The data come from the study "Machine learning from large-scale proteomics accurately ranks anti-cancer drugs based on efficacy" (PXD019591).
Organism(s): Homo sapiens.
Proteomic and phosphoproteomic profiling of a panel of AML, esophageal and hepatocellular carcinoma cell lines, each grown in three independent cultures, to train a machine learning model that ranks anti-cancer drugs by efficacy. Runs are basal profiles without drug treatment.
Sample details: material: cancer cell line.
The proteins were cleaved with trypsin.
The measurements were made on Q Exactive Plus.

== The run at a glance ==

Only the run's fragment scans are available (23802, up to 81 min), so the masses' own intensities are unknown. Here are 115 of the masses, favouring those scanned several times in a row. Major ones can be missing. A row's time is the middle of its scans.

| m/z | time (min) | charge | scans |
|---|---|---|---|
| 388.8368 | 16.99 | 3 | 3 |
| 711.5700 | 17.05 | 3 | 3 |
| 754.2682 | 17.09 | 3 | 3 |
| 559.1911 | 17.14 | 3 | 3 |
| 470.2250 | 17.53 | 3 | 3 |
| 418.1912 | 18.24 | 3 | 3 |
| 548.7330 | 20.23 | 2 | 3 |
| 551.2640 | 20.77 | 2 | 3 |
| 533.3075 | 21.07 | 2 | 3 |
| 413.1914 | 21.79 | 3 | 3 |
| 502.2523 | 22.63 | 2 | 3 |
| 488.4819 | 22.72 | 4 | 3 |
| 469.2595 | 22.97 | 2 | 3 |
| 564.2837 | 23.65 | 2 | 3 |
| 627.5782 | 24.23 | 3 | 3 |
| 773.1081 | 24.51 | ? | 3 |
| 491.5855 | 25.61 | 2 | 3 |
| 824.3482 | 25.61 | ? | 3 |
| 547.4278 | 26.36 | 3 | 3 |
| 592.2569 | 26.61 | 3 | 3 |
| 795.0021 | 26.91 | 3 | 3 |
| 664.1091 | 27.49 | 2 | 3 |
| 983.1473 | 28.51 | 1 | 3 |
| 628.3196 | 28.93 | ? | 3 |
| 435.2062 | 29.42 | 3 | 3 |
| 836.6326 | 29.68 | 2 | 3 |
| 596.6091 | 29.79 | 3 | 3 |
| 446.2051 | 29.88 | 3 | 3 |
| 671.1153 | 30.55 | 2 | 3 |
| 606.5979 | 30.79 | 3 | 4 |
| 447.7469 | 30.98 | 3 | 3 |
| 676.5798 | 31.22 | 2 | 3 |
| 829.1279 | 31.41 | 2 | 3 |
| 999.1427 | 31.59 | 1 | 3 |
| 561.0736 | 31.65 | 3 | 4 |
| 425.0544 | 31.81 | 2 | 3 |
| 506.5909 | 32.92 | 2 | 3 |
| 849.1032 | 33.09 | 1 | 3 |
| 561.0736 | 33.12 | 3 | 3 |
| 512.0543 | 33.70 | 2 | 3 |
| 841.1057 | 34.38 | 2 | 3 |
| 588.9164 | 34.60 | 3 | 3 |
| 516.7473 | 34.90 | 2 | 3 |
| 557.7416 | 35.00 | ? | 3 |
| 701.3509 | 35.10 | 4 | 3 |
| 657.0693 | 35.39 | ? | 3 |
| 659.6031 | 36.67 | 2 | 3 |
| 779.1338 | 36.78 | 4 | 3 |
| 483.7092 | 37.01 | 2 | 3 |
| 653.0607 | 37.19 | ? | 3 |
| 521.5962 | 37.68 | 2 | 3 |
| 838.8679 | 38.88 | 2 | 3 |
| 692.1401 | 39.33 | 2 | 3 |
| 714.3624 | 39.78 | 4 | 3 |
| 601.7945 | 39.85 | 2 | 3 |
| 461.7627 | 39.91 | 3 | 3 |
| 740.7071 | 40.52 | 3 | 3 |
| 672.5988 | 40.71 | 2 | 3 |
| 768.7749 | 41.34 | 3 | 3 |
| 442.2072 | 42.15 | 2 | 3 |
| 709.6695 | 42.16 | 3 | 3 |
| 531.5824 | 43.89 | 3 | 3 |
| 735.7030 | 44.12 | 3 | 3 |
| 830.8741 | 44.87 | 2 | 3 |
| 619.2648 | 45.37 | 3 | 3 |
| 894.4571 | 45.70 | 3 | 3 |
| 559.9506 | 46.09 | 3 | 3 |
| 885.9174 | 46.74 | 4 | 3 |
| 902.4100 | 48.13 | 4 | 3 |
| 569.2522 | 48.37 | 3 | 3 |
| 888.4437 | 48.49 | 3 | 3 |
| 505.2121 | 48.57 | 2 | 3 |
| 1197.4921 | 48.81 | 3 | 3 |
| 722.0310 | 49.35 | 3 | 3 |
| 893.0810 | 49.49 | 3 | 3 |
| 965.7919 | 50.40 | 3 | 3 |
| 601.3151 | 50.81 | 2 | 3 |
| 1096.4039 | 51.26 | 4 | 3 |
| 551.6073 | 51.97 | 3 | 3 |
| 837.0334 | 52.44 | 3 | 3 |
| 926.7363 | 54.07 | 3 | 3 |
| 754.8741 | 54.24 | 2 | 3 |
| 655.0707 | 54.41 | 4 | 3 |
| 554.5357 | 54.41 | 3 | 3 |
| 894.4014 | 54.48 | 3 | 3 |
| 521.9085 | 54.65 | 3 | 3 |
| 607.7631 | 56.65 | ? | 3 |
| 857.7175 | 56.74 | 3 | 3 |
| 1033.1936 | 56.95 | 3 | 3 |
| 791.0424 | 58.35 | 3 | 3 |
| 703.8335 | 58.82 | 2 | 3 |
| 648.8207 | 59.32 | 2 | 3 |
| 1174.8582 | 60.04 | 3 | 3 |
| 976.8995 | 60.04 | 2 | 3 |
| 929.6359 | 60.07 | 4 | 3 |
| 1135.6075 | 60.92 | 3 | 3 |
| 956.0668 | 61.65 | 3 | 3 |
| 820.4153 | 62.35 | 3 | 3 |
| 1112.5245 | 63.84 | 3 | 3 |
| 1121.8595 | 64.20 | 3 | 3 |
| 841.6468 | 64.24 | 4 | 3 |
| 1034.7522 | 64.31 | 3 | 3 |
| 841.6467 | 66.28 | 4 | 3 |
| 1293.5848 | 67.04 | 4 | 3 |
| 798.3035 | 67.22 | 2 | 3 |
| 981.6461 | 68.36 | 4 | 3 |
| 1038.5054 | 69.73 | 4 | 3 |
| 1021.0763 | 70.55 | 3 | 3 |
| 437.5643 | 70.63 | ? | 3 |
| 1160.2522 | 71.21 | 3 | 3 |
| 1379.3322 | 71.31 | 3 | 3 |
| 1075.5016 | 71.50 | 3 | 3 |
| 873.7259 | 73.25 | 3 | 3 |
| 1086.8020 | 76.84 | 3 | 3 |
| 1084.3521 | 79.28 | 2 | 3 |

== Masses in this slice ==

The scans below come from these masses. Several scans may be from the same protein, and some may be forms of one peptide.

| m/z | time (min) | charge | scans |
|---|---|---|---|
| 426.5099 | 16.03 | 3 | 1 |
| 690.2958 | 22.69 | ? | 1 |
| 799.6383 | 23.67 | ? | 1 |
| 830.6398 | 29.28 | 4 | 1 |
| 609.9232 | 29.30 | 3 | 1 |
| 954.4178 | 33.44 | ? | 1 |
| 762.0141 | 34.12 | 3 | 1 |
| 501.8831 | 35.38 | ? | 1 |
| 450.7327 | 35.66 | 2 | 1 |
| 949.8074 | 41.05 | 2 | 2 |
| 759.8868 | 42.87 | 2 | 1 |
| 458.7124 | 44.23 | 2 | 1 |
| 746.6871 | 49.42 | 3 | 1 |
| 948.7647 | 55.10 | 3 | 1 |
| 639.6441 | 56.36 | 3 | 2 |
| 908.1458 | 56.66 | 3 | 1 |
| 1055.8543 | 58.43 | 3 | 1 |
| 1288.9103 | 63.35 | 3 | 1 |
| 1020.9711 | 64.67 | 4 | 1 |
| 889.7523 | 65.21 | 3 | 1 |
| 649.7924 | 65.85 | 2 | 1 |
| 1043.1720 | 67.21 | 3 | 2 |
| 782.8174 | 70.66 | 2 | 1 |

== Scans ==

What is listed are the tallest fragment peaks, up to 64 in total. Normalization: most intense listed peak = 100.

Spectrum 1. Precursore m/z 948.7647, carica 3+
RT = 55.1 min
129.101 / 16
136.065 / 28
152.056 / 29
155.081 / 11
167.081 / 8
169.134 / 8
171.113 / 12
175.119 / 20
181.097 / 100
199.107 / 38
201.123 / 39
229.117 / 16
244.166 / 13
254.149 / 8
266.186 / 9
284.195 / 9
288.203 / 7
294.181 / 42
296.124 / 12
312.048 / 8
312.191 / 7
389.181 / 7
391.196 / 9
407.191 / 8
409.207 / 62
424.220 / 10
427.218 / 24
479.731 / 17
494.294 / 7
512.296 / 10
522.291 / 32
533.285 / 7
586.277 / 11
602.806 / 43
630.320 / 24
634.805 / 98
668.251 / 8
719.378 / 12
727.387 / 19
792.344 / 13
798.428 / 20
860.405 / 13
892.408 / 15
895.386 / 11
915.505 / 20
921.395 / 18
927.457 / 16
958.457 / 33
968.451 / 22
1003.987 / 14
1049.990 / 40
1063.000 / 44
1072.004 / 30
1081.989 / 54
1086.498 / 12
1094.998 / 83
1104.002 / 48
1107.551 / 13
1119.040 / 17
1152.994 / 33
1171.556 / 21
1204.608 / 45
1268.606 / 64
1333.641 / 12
Rank 1: DLPTIPGVTS[Phospho]PSSDEPPM[Oxidation]EASQSHLR (prob. 70%) or DLPTIPGVT[Phospho]SPSSDEPPM[Oxidation]EASQSHLR (prob. 15%) or none of these (prob. 15%)
Positional isomers that this scan does not fully resolve.
From: Eukaryotic translation initiation factor 4E-binding protein 1 (EIF4EBP1, Q13541)
Annotated peaks (first sequence):
  175.12 y1
  201.12 a2
  229.12 b2
  254.15 int PGV
  288.20 y2
  294.18 int LPT-H2O
  312.19 int LPT
  391.20 y7-NH3^2
  409.21 b4-H2O
  427.22 b4
  512.30 y4
  522.29 b5-H2O
  586.28 y10^2
  602.81 y11-CH4SO^2
  634.81 y11^2
  727.39 y6
  798.43 y7
  860.41 y16-CH4SO^2
  892.41 y16^2
  927.46 y8
  1104.00 y21-H3PO4^2
  1107.55 y10-CH4SO
  1152.99 y21^2
  1171.56 y10
  1204.61 y11-CH4SO
  1268.61 y11
  1333.64 y12-CH4SO

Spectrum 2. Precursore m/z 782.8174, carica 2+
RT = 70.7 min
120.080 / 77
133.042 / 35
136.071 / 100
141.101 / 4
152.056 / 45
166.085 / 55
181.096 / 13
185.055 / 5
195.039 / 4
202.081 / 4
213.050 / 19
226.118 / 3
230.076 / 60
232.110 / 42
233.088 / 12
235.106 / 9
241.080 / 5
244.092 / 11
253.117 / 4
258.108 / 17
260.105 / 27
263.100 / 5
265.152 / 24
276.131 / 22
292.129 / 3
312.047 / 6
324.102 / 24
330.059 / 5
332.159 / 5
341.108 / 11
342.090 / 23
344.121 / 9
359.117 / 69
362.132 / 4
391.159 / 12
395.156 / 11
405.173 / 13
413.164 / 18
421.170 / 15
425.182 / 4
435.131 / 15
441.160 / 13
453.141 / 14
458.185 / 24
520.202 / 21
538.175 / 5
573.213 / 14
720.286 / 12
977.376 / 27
Rank 1: unknown

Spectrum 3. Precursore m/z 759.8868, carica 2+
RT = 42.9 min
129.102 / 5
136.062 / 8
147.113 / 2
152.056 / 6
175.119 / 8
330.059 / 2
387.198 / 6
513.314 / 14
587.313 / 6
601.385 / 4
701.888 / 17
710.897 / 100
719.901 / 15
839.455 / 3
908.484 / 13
Rank 1: RTEPILES[Phospho]PLQR (prob. 90%)
From: TRAF2 and NCK-interacting protein kinase (TNIK, Q9UKE5)
Annotated peaks:
  175.12 y1
  387.20 b3
  513.31 y4
  710.90 prec-H3PO4^2
  839.46 b7
  908.48 b8-H3PO4

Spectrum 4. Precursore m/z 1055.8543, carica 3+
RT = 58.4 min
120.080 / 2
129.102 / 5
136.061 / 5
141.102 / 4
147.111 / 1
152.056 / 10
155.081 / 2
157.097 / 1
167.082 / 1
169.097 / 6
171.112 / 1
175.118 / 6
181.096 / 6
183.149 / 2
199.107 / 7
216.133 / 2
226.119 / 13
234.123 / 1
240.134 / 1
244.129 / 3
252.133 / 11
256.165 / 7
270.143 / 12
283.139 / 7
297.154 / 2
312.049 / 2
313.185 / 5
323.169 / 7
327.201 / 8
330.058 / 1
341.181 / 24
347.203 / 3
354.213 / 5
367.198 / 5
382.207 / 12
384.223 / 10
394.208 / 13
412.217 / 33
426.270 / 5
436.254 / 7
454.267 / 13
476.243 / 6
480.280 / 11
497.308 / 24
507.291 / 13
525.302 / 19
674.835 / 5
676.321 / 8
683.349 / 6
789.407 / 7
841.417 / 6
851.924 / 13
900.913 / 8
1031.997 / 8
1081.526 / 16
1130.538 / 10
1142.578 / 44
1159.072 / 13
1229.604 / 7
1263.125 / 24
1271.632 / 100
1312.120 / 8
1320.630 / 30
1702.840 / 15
Rank 1: APTAALPQGVVMAASPGS[Phospho]LHSPQQLAEEATR (prob. 55%) or APTAALPQGVVMAASPGSLHS[Phospho]PQQLAEEATR (prob. 40%)
Positional isomers that this scan does not fully resolve.
From: Isoform 6 of cAMP-responsive element modulator (CREM, Q03060-8) (or a close relative)
Annotated peaks (first sequence):
  129.10 int GV-CO
  141.10 a2
  155.08 int PG
  157.10 int GV
  169.10 b2
  171.11 int PT-CO
  175.12 y1
  181.10 int PT-H2O
  199.11 int PT
  226.12 int PQ
  244.13 int TAA
  252.13 b3-H2O
  256.17 int AAL
  270.14 b3
  283.14 int PQG
  313.19 a4
  323.17 b4-H2O
  341.18 b4
  347.20 y3
  382.21 int PQGV
  384.22 a5
  394.21 b5-H2O
  412.22 b5
  454.27 int PTAAL
  476.24 y4
  497.31 a6
  507.29 b6-H2O
  525.30 b6
  674.84 y12-H2O^2
  676.32 y6
  789.41 y7
  851.92 y16-H3PO4^2
  900.91 y16^2
  1032.00 y20-H3PO4^2
  1081.53 y21-H3PO4^2
  1142.58 y10
  1229.60 y11
  1312.12 y25-H2O^2
  1702.84 y16-H3PO4

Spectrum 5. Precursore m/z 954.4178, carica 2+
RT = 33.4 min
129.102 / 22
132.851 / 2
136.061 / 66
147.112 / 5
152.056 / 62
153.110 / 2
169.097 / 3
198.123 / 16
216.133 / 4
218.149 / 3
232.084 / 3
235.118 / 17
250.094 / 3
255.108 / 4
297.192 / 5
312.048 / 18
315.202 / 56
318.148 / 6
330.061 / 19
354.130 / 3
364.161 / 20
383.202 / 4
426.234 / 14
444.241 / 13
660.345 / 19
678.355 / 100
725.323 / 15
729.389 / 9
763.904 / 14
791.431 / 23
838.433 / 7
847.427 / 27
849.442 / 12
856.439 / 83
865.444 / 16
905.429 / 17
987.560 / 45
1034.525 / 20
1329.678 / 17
Rank 1: ANS[Phospho]KSEGS[Phospho]PVLPHEPAK (prob. 65%) or ANS[Phospho]KS[Phospho]EGSPVLPHEPAK (prob. 30%)
Positional isomers that this scan does not fully resolve.
From: TRAF2 and NCK-interacting protein kinase (TNIK, Q9UKE5)
Annotated peaks (first sequence):
  129.10 y1-H2O
  147.11 y1
  169.10 int PA
  198.12 int KS-H2O
  216.13 int KS
  218.15 y2
  235.12 int PH
  255.11 b3-H3PO4
  297.19 y3-H2O
  315.20 y3
  364.16 int PHE
  383.20 b4-H3PO4
  426.23 y4-H2O
  444.24 y4
  660.35 y6-H2O
  678.36 y6
  729.39 y14-H3PO4^2
  791.43 y7
  905.43 prec-H3PO4^2
  987.56 y9
  1329.68 y13-H3PO4

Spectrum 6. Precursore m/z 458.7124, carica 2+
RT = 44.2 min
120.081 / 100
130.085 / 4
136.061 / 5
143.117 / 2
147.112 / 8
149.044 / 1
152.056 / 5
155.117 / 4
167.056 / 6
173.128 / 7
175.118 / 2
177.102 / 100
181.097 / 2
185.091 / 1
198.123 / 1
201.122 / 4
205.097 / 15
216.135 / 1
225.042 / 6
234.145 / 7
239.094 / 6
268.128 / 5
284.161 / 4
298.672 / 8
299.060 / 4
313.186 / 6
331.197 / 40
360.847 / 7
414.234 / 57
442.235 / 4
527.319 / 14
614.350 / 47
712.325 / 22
Rank 1: GFSLT[Phospho]PSK (prob. 95%)
From: Coilin (COIL, P38432)
Annotated peaks:
  120.08 immonium F
  130.09 y1-NH3
  147.11 y1
  173.13 int SL-CO
  177.10 a2
  185.09 int PS
  201.12 int SL
  205.10 b2
  216.14 y2-H2O
  234.15 y2
  313.19 y3-H2O
  331.20 y3
  414.23 y4-H3PO4
  527.32 y5-H3PO4
  614.35 y6-H3PO4
  712.33 y6

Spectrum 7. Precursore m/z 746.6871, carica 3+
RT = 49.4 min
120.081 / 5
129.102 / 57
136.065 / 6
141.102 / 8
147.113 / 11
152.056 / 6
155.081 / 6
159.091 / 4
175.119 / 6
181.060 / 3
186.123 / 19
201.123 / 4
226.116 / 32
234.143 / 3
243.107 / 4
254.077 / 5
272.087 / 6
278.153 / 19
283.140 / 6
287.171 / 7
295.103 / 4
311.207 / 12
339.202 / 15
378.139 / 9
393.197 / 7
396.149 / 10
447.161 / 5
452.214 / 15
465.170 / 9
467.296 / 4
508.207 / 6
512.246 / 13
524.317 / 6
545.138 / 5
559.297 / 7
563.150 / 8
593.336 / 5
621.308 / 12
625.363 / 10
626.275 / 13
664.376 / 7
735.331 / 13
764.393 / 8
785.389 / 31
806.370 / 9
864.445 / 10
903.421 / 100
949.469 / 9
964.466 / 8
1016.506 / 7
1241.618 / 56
Rank 1: QNS[Phospho]TSLTGKPGALPANLDDMK (prob. 55%) or QNST[Phospho]SLTGKPGALPANLDDMK (prob. 30%) or QNSTS[Phospho]LTGKPGALPANLDDMK (prob. 15%)
Positional isomers that this scan does not fully resolve.
From: Myocardin-related transcription factor A (MRTFA, Q969V6)
Annotated peaks (first sequence):
  129.10 y1-H2O
  147.11 y1
  155.08 int PG
  186.12 int GK
  201.12 int SL
  226.12 int PGA
  243.11 b2
  278.15 y2
  283.14 int PAN
  287.17 int TGK
  339.20 int PGAL
  452.21 y8^2
  508.21 y4
  621.31 y12^2
  626.28 int PANLDD
  735.33 y6
  764.39 y15^2
  806.37 y7
  864.45 y17^2
  903.42 y8
  1016.51 y9
  1241.62 y12

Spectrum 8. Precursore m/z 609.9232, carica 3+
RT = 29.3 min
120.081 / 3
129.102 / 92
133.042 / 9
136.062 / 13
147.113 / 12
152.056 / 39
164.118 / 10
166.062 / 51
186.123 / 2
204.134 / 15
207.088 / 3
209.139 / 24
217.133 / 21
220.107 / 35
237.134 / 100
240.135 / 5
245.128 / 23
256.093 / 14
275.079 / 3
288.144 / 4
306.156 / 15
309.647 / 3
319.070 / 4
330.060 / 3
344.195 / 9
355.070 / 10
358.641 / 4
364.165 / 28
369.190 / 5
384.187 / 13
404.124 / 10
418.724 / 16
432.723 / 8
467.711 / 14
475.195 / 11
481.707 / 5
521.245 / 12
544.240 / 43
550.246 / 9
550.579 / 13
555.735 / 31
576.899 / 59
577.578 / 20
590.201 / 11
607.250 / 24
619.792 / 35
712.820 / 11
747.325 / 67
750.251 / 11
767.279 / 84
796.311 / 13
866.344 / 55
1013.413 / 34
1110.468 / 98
Rank 1: VHS[Phospho]GEKPFVC[Carbamidomethyl]NEC[Carbamidomethyl]GK (prob. 99%)
From: Zinc finger protein 460 (ZNF460, Q14592)
Annotated peaks:
  120.08 immonium F
  129.10 y1-H2O
  133.04 immonium C(cam)
  147.11 y1
  186.12 y2-H2O
  204.13 y2
  209.14 a2
  217.13 int PF-CO
  237.13 b2
  245.13 int PF
  275.08 int C[Carbamidomethyl]N
  306.16 b3-H3PO4
  344.20 int PFV
  364.17 y3
  404.12 int C[Carbamidomethyl]NE
  432.72 b8-H3PO4^2
  475.20 y4-H2O
  481.71 b8^2
  555.74 y9^2
  576.90 y14^3
  590.20 b5
  607.25 y5
  619.79 y10^2
  712.82 y12^2
  747.33 y13-H3PO4^2
  750.25 y6-NH3
  767.28 y6
  796.31 y13^2
  866.34 y7
  1013.41 y8
  1110.47 y9

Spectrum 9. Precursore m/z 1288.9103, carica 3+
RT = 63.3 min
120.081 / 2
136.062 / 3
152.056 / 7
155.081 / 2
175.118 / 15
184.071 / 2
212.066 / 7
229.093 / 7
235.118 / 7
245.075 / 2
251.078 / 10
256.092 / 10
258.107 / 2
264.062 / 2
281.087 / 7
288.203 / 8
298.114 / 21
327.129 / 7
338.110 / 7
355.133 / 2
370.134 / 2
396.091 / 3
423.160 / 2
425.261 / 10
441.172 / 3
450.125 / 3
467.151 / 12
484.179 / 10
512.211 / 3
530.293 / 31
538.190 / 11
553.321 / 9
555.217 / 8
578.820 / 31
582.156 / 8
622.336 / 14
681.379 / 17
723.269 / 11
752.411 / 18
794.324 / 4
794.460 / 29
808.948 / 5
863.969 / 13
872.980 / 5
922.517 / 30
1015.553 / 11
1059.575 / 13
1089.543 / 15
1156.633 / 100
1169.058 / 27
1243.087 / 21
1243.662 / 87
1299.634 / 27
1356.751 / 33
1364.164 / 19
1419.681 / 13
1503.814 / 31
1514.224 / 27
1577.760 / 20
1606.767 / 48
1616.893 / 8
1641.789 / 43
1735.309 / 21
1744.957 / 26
Rank 1: NNS[Phospho]GEAGGAATQELFC[Carbamidomethyl]SAC[Carbamidomethyl]DQLFLSPHQLQQHLR (prob. 99%)
From: Zinc finger protein 574 (ZNF574, Q6ZN55)
Annotated peaks:
  120.08 immonium F
  175.12 y1
  212.07 b2-NH3
  229.09 b2
  235.12 int PH
  258.11 int QE
  288.20 y2
  298.11 b3-H3PO4
  355.13 b4-H3PO4
  396.09 b3
  425.26 y3
  484.18 b5-H3PO4
  530.29 y8^2
  553.32 y4
  555.22 b6-H3PO4
  578.82 y9^2
  582.16 b5
  622.34 y10^2
  681.38 y5
  752.41 y12^2
  794.46 y6
  808.95 y13^2
  863.97 y14-H2O^2
  872.98 y14^2
  922.52 y7
  1059.58 y8
  1089.54 y18^2
  1156.63 y9
  1243.09 y20^2
  1243.66 y10
  1299.63 y21^2
  1356.75 y11
  1364.16 y22^2
  1419.68 y23-NH3^2
  1503.81 y12
  1514.22 y25^2
  1606.77 y28^2
  1616.89 y13
  1735.31 y31^2
  1744.96 y14

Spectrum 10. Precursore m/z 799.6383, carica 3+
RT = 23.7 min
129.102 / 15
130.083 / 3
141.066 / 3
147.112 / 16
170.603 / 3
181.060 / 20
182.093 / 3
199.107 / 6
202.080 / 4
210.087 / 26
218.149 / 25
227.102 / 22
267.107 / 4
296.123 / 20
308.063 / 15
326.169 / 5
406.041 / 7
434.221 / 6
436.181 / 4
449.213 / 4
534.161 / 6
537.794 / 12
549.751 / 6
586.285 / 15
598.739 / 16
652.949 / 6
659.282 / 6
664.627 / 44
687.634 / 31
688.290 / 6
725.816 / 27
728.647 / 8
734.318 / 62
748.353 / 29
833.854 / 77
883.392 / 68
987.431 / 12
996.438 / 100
Rank 1: S[Phospho]AS[Phospho]PEVSEGHENQHGQESEAK (prob. 90%)
From: Ribonuclease H1 (RNASEH1, O60930)
Annotated peaks:
  129.10 y1-H2O
  141.07 b2-H3PO4
  147.11 y1
  199.11 int PE-CO
  218.15 y2
  227.10 int PE
  267.11 int HE
  308.06 b3-H3PO4
  326.17 int PEV
  406.04 b3
  434.22 y4
  534.16 b5-H3PO4
  664.63 y18^3
  688.29 y12-H2O^2
  725.82 y13^2
  748.35 y7
  833.85 y15^2
  883.39 y16^2
  987.43 y18-H2O^2
  996.44 y18^2

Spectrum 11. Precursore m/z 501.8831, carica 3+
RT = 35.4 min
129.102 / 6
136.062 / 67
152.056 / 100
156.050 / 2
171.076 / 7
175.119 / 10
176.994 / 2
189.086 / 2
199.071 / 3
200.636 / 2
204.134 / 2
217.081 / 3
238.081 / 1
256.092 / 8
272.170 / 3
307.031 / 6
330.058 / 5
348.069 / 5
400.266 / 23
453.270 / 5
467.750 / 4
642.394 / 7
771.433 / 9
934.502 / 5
Rank 1: S[Phospho]EGSEYEEIPKR (prob. 65%) or SEGS[Phospho]EYEEIPKR (prob. 20%) or SEGS[Phospho]EYEELPKR (prob. 10%)
From: Protein PRRC2A (PRRC2A, P48634) (or a close relative)
Annotated peaks (first sequence):
  175.12 y1
  199.07 b2-H3PO4
  200.64 y3^2
  256.09 b3-H3PO4
  400.27 y3
  467.75 y7^2
  642.39 y5
  771.43 y6
  934.50 y7

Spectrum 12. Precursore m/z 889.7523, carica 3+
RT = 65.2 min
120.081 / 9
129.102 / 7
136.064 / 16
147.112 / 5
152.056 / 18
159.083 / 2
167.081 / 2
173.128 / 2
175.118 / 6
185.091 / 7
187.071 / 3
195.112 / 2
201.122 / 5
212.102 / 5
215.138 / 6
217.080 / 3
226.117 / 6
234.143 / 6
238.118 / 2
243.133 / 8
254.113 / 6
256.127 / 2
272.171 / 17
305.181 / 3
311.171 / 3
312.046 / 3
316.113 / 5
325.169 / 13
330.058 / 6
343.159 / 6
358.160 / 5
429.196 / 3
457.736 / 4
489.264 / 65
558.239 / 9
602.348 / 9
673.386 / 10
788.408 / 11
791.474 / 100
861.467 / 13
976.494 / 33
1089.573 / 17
Rank 1: LEDAESSNPNLQS[Phospho]LLSTDALPSASK (prob. 55%) or LEDAESS[Phospho]NPNLQSLLSTDALPSASK (prob. 30%) or LEDAES[Phospho]SNPNLQSLLSTDALPSASK (prob. 15%)
Positional isomers that this scan does not fully resolve.
From: Histone chaperone ASF1A (ASF1A, Q9Y294)
Annotated peaks (first sequence):
  129.10 y1-H2O
  147.11 y1
  167.08 int PS-H2O
  173.13 int LS-CO
  185.09 int PS
  187.07 int DA
  201.12 int LS
  212.10 int NP
  215.14 a2
  217.08 int ES
  234.14 y2
  238.12 int PSA-H2O
  243.13 b2
  256.13 int PSA
  305.18 y3
  316.11 int EDA
  343.16 int PSAS
  358.16 b3
  429.20 b4
  489.26 y5
  558.24 b5
  602.35 y6
  673.39 y7
  788.41 y8
  976.49 y10
  1089.57 y11

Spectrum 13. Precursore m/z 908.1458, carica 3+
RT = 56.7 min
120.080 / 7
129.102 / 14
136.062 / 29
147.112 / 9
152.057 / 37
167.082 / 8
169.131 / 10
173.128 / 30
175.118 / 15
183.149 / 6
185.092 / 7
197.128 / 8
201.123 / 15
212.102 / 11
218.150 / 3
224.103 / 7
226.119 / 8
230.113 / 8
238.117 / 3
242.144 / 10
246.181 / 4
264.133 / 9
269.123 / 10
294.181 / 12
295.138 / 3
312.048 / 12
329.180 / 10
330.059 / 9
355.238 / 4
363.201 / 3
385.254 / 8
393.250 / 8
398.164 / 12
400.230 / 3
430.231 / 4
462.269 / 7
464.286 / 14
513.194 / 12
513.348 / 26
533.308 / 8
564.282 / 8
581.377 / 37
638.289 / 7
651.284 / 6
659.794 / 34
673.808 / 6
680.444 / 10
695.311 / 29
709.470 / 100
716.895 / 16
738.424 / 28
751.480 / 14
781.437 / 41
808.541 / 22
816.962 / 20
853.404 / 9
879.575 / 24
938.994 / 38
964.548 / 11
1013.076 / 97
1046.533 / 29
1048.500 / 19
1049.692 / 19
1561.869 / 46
Rank 1: SLQTT[Phospho]SPPVVAPGNEN[Deamidated]GLAVPVPLRK (prob. 80%) or SLQTT[Phospho]SPPVVAPGN[Deamidated]ENGLAVPVPLRK (prob. 10%)
From: Serine/threonine-protein kinase 10 (STK10, O94804)
Annotated peaks (first sequence):
  129.10 y1-H2O
  147.11 y1
  167.08 int SP-H2O
  173.13 a2
  185.09 int SP
  197.13 int PV
  201.12 b2
  212.10 int QT-H2O
  226.12 int APG
  230.11 int QT
  269.12 int PGN
  294.18 int PPV
  329.18 b3
  355.24 y6^2
  393.25 int PPVV
  398.16 int PGNE
  430.23 b4
  464.29 int PPVVA
  513.19 int PGNEN[Deamidated]
  513.35 y4
  709.47 y6
  781.44 y15^2
  808.54 y7
  816.96 y16^2
  879.58 y8
  964.55 y19^2
  1013.08 y20^2
  1049.69 y10
  1561.87 y15

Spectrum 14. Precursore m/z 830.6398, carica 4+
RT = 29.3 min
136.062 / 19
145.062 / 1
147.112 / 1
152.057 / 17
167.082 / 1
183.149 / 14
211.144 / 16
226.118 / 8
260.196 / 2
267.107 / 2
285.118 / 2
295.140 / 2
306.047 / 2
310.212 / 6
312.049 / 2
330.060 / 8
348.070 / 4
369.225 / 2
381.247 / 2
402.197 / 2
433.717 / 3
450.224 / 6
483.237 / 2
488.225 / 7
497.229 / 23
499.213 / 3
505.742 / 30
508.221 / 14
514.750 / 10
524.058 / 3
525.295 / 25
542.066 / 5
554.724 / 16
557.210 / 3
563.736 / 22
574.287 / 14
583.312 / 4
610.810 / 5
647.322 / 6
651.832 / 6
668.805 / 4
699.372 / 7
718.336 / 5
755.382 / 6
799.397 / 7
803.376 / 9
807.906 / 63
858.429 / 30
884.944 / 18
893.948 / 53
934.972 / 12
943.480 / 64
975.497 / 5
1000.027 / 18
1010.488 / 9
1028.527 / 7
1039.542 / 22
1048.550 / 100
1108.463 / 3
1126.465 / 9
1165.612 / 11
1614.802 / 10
Rank 1: GSAS[Phospho]PHKSS[Phospho]PQPLVATPSQHHQQQQQQIK (prob. 65%) or GSAS[Phospho]PHKS[Phospho]SPQPLVATPSQHHQQQQQQIK (prob. 15%) or none of these (prob. 20%)
Positional isomers that this scan does not fully resolve.
From: CXXC-type zinc finger protein 1 (CXXC1, Q9P0U4), if the peptide is right
Annotated peaks (first sequence):
  145.06 b2
  147.11 y1
  183.15 int PL-CO
  211.14 int PL
  226.12 int PQ
  260.20 y2
  285.12 b4-H3PO4
  310.21 int PLV
  381.25 int PLVA
  563.74 b11-H3PO4^2
  583.31 y9^2
  647.32 b7-H3PO4
  651.83 y10^2
  668.81 b13-H3PO4^2
  699.37 y18^3
  718.34 b14-H3PO4^2
  799.40 y13-NH3^2
  807.91 y13^2
  858.43 y14^2
  884.94 y15-H2O^2
  893.95 y15^2
  934.97 y16-NH3^2
  943.48 y16^2
  1000.03 y17^2
  1039.54 y18-H2O^2
  1048.55 y18^2
  1126.47 b11-H3PO4
  1165.61 y9
  1614.80 y13

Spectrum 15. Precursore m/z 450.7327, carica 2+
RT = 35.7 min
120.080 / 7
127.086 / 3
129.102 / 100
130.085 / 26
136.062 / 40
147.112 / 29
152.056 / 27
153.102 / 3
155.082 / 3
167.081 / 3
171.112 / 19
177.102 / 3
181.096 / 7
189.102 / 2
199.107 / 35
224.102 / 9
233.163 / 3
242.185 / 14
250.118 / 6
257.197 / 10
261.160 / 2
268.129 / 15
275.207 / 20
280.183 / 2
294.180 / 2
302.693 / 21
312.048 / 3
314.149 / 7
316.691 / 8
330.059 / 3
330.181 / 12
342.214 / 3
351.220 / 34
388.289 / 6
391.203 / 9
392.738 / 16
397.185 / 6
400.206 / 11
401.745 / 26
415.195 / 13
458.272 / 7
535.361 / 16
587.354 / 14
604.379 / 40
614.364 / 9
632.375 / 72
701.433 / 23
Rank 1: TPS[Phospho]FLKK (prob. 98%)
From: Gamma-adducin (ADD3, Q9UEY8) (or a close relative)
Annotated peaks:
  120.08 immonium F
  129.10 y1-H2O
  130.09 y1-NH3
  147.11 y1
  171.11 a2
  181.10 b2-H2O
  199.11 b2
  233.16 int FL-CO
  242.19 int LK
  257.20 y2-H2O
  261.16 int FL
  268.13 b3-H3PO4
  275.21 y2
  302.69 y5-H3PO4^2
  351.22 y6-H3PO4^2
  388.29 y3
  391.20 y6-H2O^2
  400.21 y6^2
  401.75 prec-H3PO4^2
  415.20 b4-H3PO4
  535.36 y4
  604.38 y5-H3PO4
  701.43 y6-H3PO4

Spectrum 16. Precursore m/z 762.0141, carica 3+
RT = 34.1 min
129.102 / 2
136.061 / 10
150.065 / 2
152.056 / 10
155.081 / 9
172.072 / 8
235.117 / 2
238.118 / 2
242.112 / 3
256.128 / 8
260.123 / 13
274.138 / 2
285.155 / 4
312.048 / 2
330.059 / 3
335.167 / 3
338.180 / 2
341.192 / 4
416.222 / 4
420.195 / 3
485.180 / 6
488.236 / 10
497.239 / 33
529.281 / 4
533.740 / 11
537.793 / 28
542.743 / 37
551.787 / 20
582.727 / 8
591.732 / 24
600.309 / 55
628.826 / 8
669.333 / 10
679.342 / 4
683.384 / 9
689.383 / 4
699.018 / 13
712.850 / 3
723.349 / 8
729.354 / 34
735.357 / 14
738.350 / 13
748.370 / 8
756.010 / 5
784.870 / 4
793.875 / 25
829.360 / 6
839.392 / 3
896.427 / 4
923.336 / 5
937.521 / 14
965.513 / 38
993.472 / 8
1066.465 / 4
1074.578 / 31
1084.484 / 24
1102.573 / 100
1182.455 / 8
Rank 1: GNLELRPGGAHPGTC[Carbamidomethyl]S[Phospho]PSRPGS (prob. 99%)
From: CDK5 regulatory subunit-associated protein 2 (CDK5RAP2, Q96SN8)
Annotated peaks:
  155.08 int PG
  172.07 b2
  235.12 int HP
  238.12 int PGT-H2O
  242.11 y3-H2O
  256.13 int PGT
  260.12 y3
  285.16 b3
  335.17 y7-H3PO4^2
  341.19 int PSR
  416.22 y4
  420.20 int PGGAH
  542.74 y11-H3PO4^2
  551.79 b11^2
  582.73 y11-H2O^2
  591.73 y11^2
  600.31 y6
  628.83 b13^2
  669.33 y7-H3PO4
  683.38 b6
  729.35 prec-H3PO4^3
  756.01 prec-H2O^3
  793.88 b16-H3PO4^2
  829.36 y8-H3PO4
  937.52 a10
  965.51 b10
  1074.58 a11
  1084.48 y11-H3PO4
  1102.57 b11
  1182.46 y11

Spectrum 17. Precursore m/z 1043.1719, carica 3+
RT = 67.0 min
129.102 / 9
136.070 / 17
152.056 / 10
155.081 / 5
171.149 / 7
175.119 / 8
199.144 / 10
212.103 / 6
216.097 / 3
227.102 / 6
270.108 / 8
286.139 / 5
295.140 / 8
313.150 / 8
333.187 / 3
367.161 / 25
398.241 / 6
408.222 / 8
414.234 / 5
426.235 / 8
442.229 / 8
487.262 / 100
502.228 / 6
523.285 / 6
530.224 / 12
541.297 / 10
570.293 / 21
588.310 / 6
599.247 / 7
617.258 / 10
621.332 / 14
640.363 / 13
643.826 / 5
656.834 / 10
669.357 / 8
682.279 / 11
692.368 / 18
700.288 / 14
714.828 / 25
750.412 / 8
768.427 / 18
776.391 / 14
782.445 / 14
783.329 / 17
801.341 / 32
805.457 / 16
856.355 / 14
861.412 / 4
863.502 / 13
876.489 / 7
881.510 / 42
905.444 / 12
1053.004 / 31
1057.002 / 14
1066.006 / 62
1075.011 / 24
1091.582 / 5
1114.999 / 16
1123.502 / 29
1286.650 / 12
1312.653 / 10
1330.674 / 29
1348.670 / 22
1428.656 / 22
Rank 1: VVLGDGVQLPPGDYSTTPGGTLFS[Phospho]TTPGGTR (prob. 55%) or VVLGDGVQLPPGDYSTTPGGT[Phospho]LFSTTPGGTR (prob. 15%) or VVLGDGVQLPPGDYSTTPGGTLFSTT[Phospho]PGGTR (prob. 10%) or VVLGDGVQLPPGDYSTTPGGTLFST[Phospho]TPGGTR (prob. 10%)
Positional isomers that this scan does not fully resolve.
From: Eukaryotic translation initiation factor 4E-binding protein 1 (EIF4EBP1, Q13541)
Annotated peaks (first sequence):
  155.08 int PG
  171.15 a2
  175.12 y1
  199.14 b2
  212.10 int PGG
  216.10 int GGT
  270.11 int PGD
  286.14 int LGD
  313.15 int TPGG
  333.19 y3
  367.16 int PPGD
  398.24 int GVQL
  426.24 int PGGTL
  487.26 y5
  523.29 b6-H2O
  530.22 int PPGDY
  541.30 b6
  570.29 y6-H2O
  588.31 y6
  617.26 int PPGDYS
  640.36 b7
  714.83 y14^2
  750.41 b8-H2O
  768.43 b8
  856.36 y8
  863.50 b9-H2O
  881.51 b9
  905.44 y9-H3PO4
  1075.01 y22-H3PO4^2
  1115.00 y22-H2O^2
  1330.67 y14-H3PO4
  1428.66 y14

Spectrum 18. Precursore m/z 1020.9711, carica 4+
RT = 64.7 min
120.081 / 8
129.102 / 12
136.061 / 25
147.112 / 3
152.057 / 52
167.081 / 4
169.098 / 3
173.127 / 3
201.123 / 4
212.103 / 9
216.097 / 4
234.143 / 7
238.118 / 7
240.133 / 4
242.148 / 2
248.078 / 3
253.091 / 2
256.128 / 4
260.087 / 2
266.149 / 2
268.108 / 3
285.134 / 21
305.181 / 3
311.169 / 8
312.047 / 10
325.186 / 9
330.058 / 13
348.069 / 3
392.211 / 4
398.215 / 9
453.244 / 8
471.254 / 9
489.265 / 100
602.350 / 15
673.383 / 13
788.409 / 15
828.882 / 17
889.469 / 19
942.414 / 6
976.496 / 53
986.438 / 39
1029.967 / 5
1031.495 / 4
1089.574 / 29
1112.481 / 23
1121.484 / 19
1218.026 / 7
Rank 1: FHINWEDNTEKLEDAES[Phospho]SNPNLQSLLSTDALPSASK (prob. 35%) or FHINWEDNTEKLEDAESS[Phospho]NPNLQSLLSTDALPSASK (prob. 35%) or FHINWEDNTEKLEDAESSNPNLQS[Phospho]LLSTDALPSASK (prob. 15%)
Positional isomers that this scan does not fully resolve.
From: Histone chaperone ASF1A (ASF1A, Q9Y294)
Annotated peaks (first sequence):
  120.08 immonium F
  129.10 y1-H2O
  147.11 y1
  173.13 int SL-CO
  201.12 int SL
  212.10 int NP
  216.10 int NT
  234.14 y2
  238.12 int PSA-H2O
  242.15 int LQ
  256.13 int PSA
  285.13 b2
  305.18 y3
  325.19 int PNL
  392.21 y4
  398.22 b3
  453.24 int PNLQ
  471.25 y5-H2O
  489.27 y5
  602.35 y6
  673.38 y7
  788.41 y8
  828.88 b13^2
  889.47 y9
  942.41 b7
  976.50 y10
  986.44 b16^2
  1089.57 y11
  1121.48 b19-H3PO4^2

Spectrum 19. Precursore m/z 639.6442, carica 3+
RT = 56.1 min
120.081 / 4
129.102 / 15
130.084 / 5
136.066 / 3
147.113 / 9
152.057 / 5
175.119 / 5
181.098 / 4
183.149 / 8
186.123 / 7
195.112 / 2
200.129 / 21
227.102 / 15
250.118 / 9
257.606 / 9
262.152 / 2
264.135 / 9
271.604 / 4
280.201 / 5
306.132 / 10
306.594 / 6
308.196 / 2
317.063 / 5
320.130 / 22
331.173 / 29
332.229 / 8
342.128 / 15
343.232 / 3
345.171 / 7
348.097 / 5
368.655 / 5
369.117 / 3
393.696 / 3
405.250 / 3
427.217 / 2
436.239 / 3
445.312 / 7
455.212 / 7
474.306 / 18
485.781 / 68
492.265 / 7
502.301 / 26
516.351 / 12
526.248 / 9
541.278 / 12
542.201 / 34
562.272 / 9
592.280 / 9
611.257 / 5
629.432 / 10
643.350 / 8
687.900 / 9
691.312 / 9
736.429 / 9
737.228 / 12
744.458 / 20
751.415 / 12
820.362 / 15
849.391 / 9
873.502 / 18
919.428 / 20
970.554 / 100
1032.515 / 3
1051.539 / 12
Rank 1: T[Phospho]PS[Phospho]PPPPIPEDIALGKK (prob. 99%)
From: Zinc finger CCCH domain-containing protein 13 (ZC3H13, Q5T200)
Annotated peaks:
  129.10 y1-H2O
  130.08 y1-NH3
  147.11 y1
  181.10 b2-H3PO4
  186.12 int GK
  195.11 int PP
  227.10 int PE
  308.20 int PPI
  332.23 y3
  342.13 int PED
  348.10 b3-H3PO4
  405.25 int PPPI
  445.31 y4
  455.21 int IPED
  485.78 y9^2
  502.30 int PPPPI
  516.35 y5
  526.25 int PEDIA
  542.20 b5-H3PO4
  629.43 y6
  687.90 y13^2
  736.43 y14^2
  737.23 b6
  744.46 y7
  849.39 b8-H3PO4
  873.50 y8
  970.55 y9

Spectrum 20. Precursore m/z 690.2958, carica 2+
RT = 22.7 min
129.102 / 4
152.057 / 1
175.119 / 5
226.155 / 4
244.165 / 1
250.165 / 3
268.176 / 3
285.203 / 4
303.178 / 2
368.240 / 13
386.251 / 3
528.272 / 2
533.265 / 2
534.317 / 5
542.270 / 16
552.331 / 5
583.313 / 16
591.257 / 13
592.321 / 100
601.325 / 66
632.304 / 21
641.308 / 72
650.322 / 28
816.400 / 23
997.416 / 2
Rank 1: KRT[Phospho]PS[Phospho]PSYQR (prob. 70%) or KRT[Phospho]PSPS[Phospho]YQR (prob. 15%) or KRTPS[Phospho]PS[Phospho]YQR (prob. 10%)
Positional isomers that this scan does not fully resolve.
From: Zinc finger CCCH domain-containing protein 13 (ZC3H13, Q5T200)
Annotated peaks (first sequence):
  175.12 y1
  268.18 b2-NH3
  285.20 b2
  303.18 y2
  368.24 b3-H3PO4
  632.30 b5-H3PO4
  641.31 prec-H3PO4^2
  650.32 y5
  816.40 y7-H3PO4
  997.42 y8-H3PO4

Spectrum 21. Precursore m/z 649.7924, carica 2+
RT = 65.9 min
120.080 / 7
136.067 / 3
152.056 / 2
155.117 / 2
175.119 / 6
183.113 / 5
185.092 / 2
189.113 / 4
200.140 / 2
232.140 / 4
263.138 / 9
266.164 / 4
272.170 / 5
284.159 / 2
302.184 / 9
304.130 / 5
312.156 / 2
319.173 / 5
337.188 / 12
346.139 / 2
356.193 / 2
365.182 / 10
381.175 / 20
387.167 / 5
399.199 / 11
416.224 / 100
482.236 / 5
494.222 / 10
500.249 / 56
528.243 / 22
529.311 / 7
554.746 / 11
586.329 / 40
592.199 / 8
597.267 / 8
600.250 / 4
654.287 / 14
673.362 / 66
Rank 1: [Gln->pyro-Glu]-QSIS[Phospho]FSGLPSGR (prob. 98%)
From: mRNA decay activator protein ZFP36 (ZFP36, P26651)
Annotated peaks:
  120.08 immonium F
  175.12 y1
  185.09 int PS
  232.14 y2
  284.16 a3
  312.16 b3
  319.17 y3
  337.19 y7^2
  381.18 b4-H3PO4
  399.20 y4-NH3
  416.22 y4
  494.22 y9^2
  528.24 b5-H3PO4
  529.31 y5
  586.33 y6
  673.36 y7

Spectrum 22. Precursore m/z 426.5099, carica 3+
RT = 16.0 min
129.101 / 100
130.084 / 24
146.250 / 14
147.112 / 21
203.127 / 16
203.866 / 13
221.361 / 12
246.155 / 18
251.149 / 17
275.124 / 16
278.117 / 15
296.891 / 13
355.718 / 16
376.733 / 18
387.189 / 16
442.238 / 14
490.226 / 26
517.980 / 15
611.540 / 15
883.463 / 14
Rank 1: no peptide assigned

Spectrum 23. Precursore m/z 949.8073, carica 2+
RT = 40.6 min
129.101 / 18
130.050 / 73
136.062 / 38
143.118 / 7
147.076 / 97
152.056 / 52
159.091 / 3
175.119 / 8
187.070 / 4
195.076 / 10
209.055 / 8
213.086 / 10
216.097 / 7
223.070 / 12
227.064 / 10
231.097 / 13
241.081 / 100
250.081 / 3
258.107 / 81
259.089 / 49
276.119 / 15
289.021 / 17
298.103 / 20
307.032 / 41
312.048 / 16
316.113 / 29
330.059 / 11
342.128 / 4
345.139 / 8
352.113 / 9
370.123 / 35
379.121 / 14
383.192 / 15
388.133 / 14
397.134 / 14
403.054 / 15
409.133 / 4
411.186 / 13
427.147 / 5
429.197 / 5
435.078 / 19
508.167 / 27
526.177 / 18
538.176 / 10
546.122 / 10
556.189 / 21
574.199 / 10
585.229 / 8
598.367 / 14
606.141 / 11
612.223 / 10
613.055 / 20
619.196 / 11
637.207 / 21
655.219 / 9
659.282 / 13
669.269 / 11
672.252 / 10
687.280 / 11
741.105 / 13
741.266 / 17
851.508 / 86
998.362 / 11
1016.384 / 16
Rank 1: EEEEGISQES[Phospho]S[Phospho]EEEQ (prob. 65%) or EEEEGIS[Phospho]QESS[Phospho]EEEQ (prob. 10%) or EEEEGIS[Phospho]QES[Phospho]SEEEQ (prob. 10%)
Positional isomers that this scan does not fully resolve.
From: High mobility group protein HMG-I/HMG-Y (HMGA1, P17096)
Annotated peaks (first sequence):
  130.05 y1-NH3
  147.08 y1
  187.07 int EG
  216.10 int SQ
  231.10 a2
  241.08 b2-H2O
  258.11 y2-H2O
  259.09 b2
  276.12 y2
  298.10 int EEG-H2O
  316.11 int EEG
  345.14 int SQE
  370.12 b3-H2O
  388.13 b3
  429.20 int EEGI
  556.19 b5-H2O
  574.20 b5
  659.28 a6
  669.27 b6-H2O
  687.28 b6

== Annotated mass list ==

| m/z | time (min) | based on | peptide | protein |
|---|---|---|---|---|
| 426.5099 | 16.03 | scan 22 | unlabelled | - |
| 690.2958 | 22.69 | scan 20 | KRT[Phospho]PS[Phospho]PSYQR (site uncertain) | ZC3H13 |
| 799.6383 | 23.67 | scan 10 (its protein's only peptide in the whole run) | S[Phospho]AS[Phospho]PEVSEGHENQHGQESEAK | RNASEH1 (rests on one peptide) |
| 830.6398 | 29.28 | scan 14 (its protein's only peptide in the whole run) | GSAS[Phospho]PHKSS[Phospho]PQPLVATPSQHHQQQQQQIK (uncertain) | CXXC1, if the peptide is right (rests on one peptide) |
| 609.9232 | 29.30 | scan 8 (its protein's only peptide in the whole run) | VHS[Phospho]GEKPFVC[Carbamidomethyl]NEC[Carbamidomethyl]GK | ZNF460 (rests on one peptide) |
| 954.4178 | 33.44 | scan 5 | ANS[Phospho]KSEGS[Phospho]PVLPHEPAK (site uncertain) | TNIK |
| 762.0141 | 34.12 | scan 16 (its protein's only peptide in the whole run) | GNLELRPGGAHPGTC[Carbamidomethyl]S[Phospho]PSRPGS | CDK5RAP2 (rests on one peptide) |
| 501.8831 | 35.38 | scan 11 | S[Phospho]EGSEYEEIPKR (site uncertain) | PRRC2A (or a close relative) |
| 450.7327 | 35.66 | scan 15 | TPS[Phospho]FLKK | ADD3 (or a close relative) |
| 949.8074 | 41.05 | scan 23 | EEEEGISQES[Phospho]S[Phospho]EEEQ (site uncertain) | HMGA1 |
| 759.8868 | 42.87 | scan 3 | RTEPILES[Phospho]PLQR | TNIK |
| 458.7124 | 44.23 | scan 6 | GFSLT[Phospho]PSK | COIL |
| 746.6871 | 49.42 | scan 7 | QNS[Phospho]TSLTGKPGALPANLDDMK (site uncertain) | MRTFA |
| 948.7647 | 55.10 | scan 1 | DLPTIPGVTS[Phospho]PSSDEPPM[Oxidation]EASQSHLR (site uncertain) | EIF4EBP1 |
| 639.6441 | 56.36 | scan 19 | T[Phospho]PS[Phospho]PPPPIPEDIALGKK | ZC3H13 |
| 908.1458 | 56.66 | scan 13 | SLQTT[Phospho]SPPVVAPGNEN[Deamidated]GLAVPVPLRK (uncertain) | STK10 |
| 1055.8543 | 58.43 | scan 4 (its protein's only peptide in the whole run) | APTAALPQGVVMAASPGS[Phospho]LHSPQQLAEEATR (site uncertain) | CREM (or a close relative) (rests on one peptide) |
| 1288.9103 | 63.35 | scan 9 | NNS[Phospho]GEAGGAATQELFC[Carbamidomethyl]SAC[Carbamidomethyl]DQLFLSPHQLQQHLR | ZNF574 |
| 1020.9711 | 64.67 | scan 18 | FHINWEDNTEKLEDAES[Phospho]SNPNLQSLLSTDALPSASK (site uncertain) | ASF1A |
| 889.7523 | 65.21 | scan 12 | LEDAESSNPNLQS[Phospho]LLSTDALPSASK (site uncertain) | ASF1A |
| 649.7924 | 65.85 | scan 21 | [Gln->pyro-Glu]-QSIS[Phospho]FSGLPSGR | ZFP36 |
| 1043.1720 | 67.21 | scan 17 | VVLGDGVQLPPGDYSTTPGGTLFS[Phospho]TTPGGTR (site uncertain) | EIF4EBP1 |
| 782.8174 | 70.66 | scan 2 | unlabelled | - |

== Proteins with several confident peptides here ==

- Scans 1 and 17: 2 peptides of Eukaryotic translation initiation factor 4E-binding protein 1 (EIF4EBP1, Q13541). These scans cover residues 21-51 and 74-99 of its 118 residues.
- Scans 3 and 5: 2 peptides of TRAF2 and NCK-interacting protein kinase (TNIK, Q9UKE5). These scans cover residues 713-724 and 762-778 of its 1360 residues.
- Scans 12 and 18: 2 peptides of Histone chaperone ASF1A (ASF1A, Q9Y294). These scans cover residues 149-184 of its 204 residues.
- Scans 19 and 20: 2 peptides of Zinc finger CCCH domain-containing protein 13 (ZC3H13, Q5T200). These scans cover residues 263-279 and 352-361 of its 1668 residues.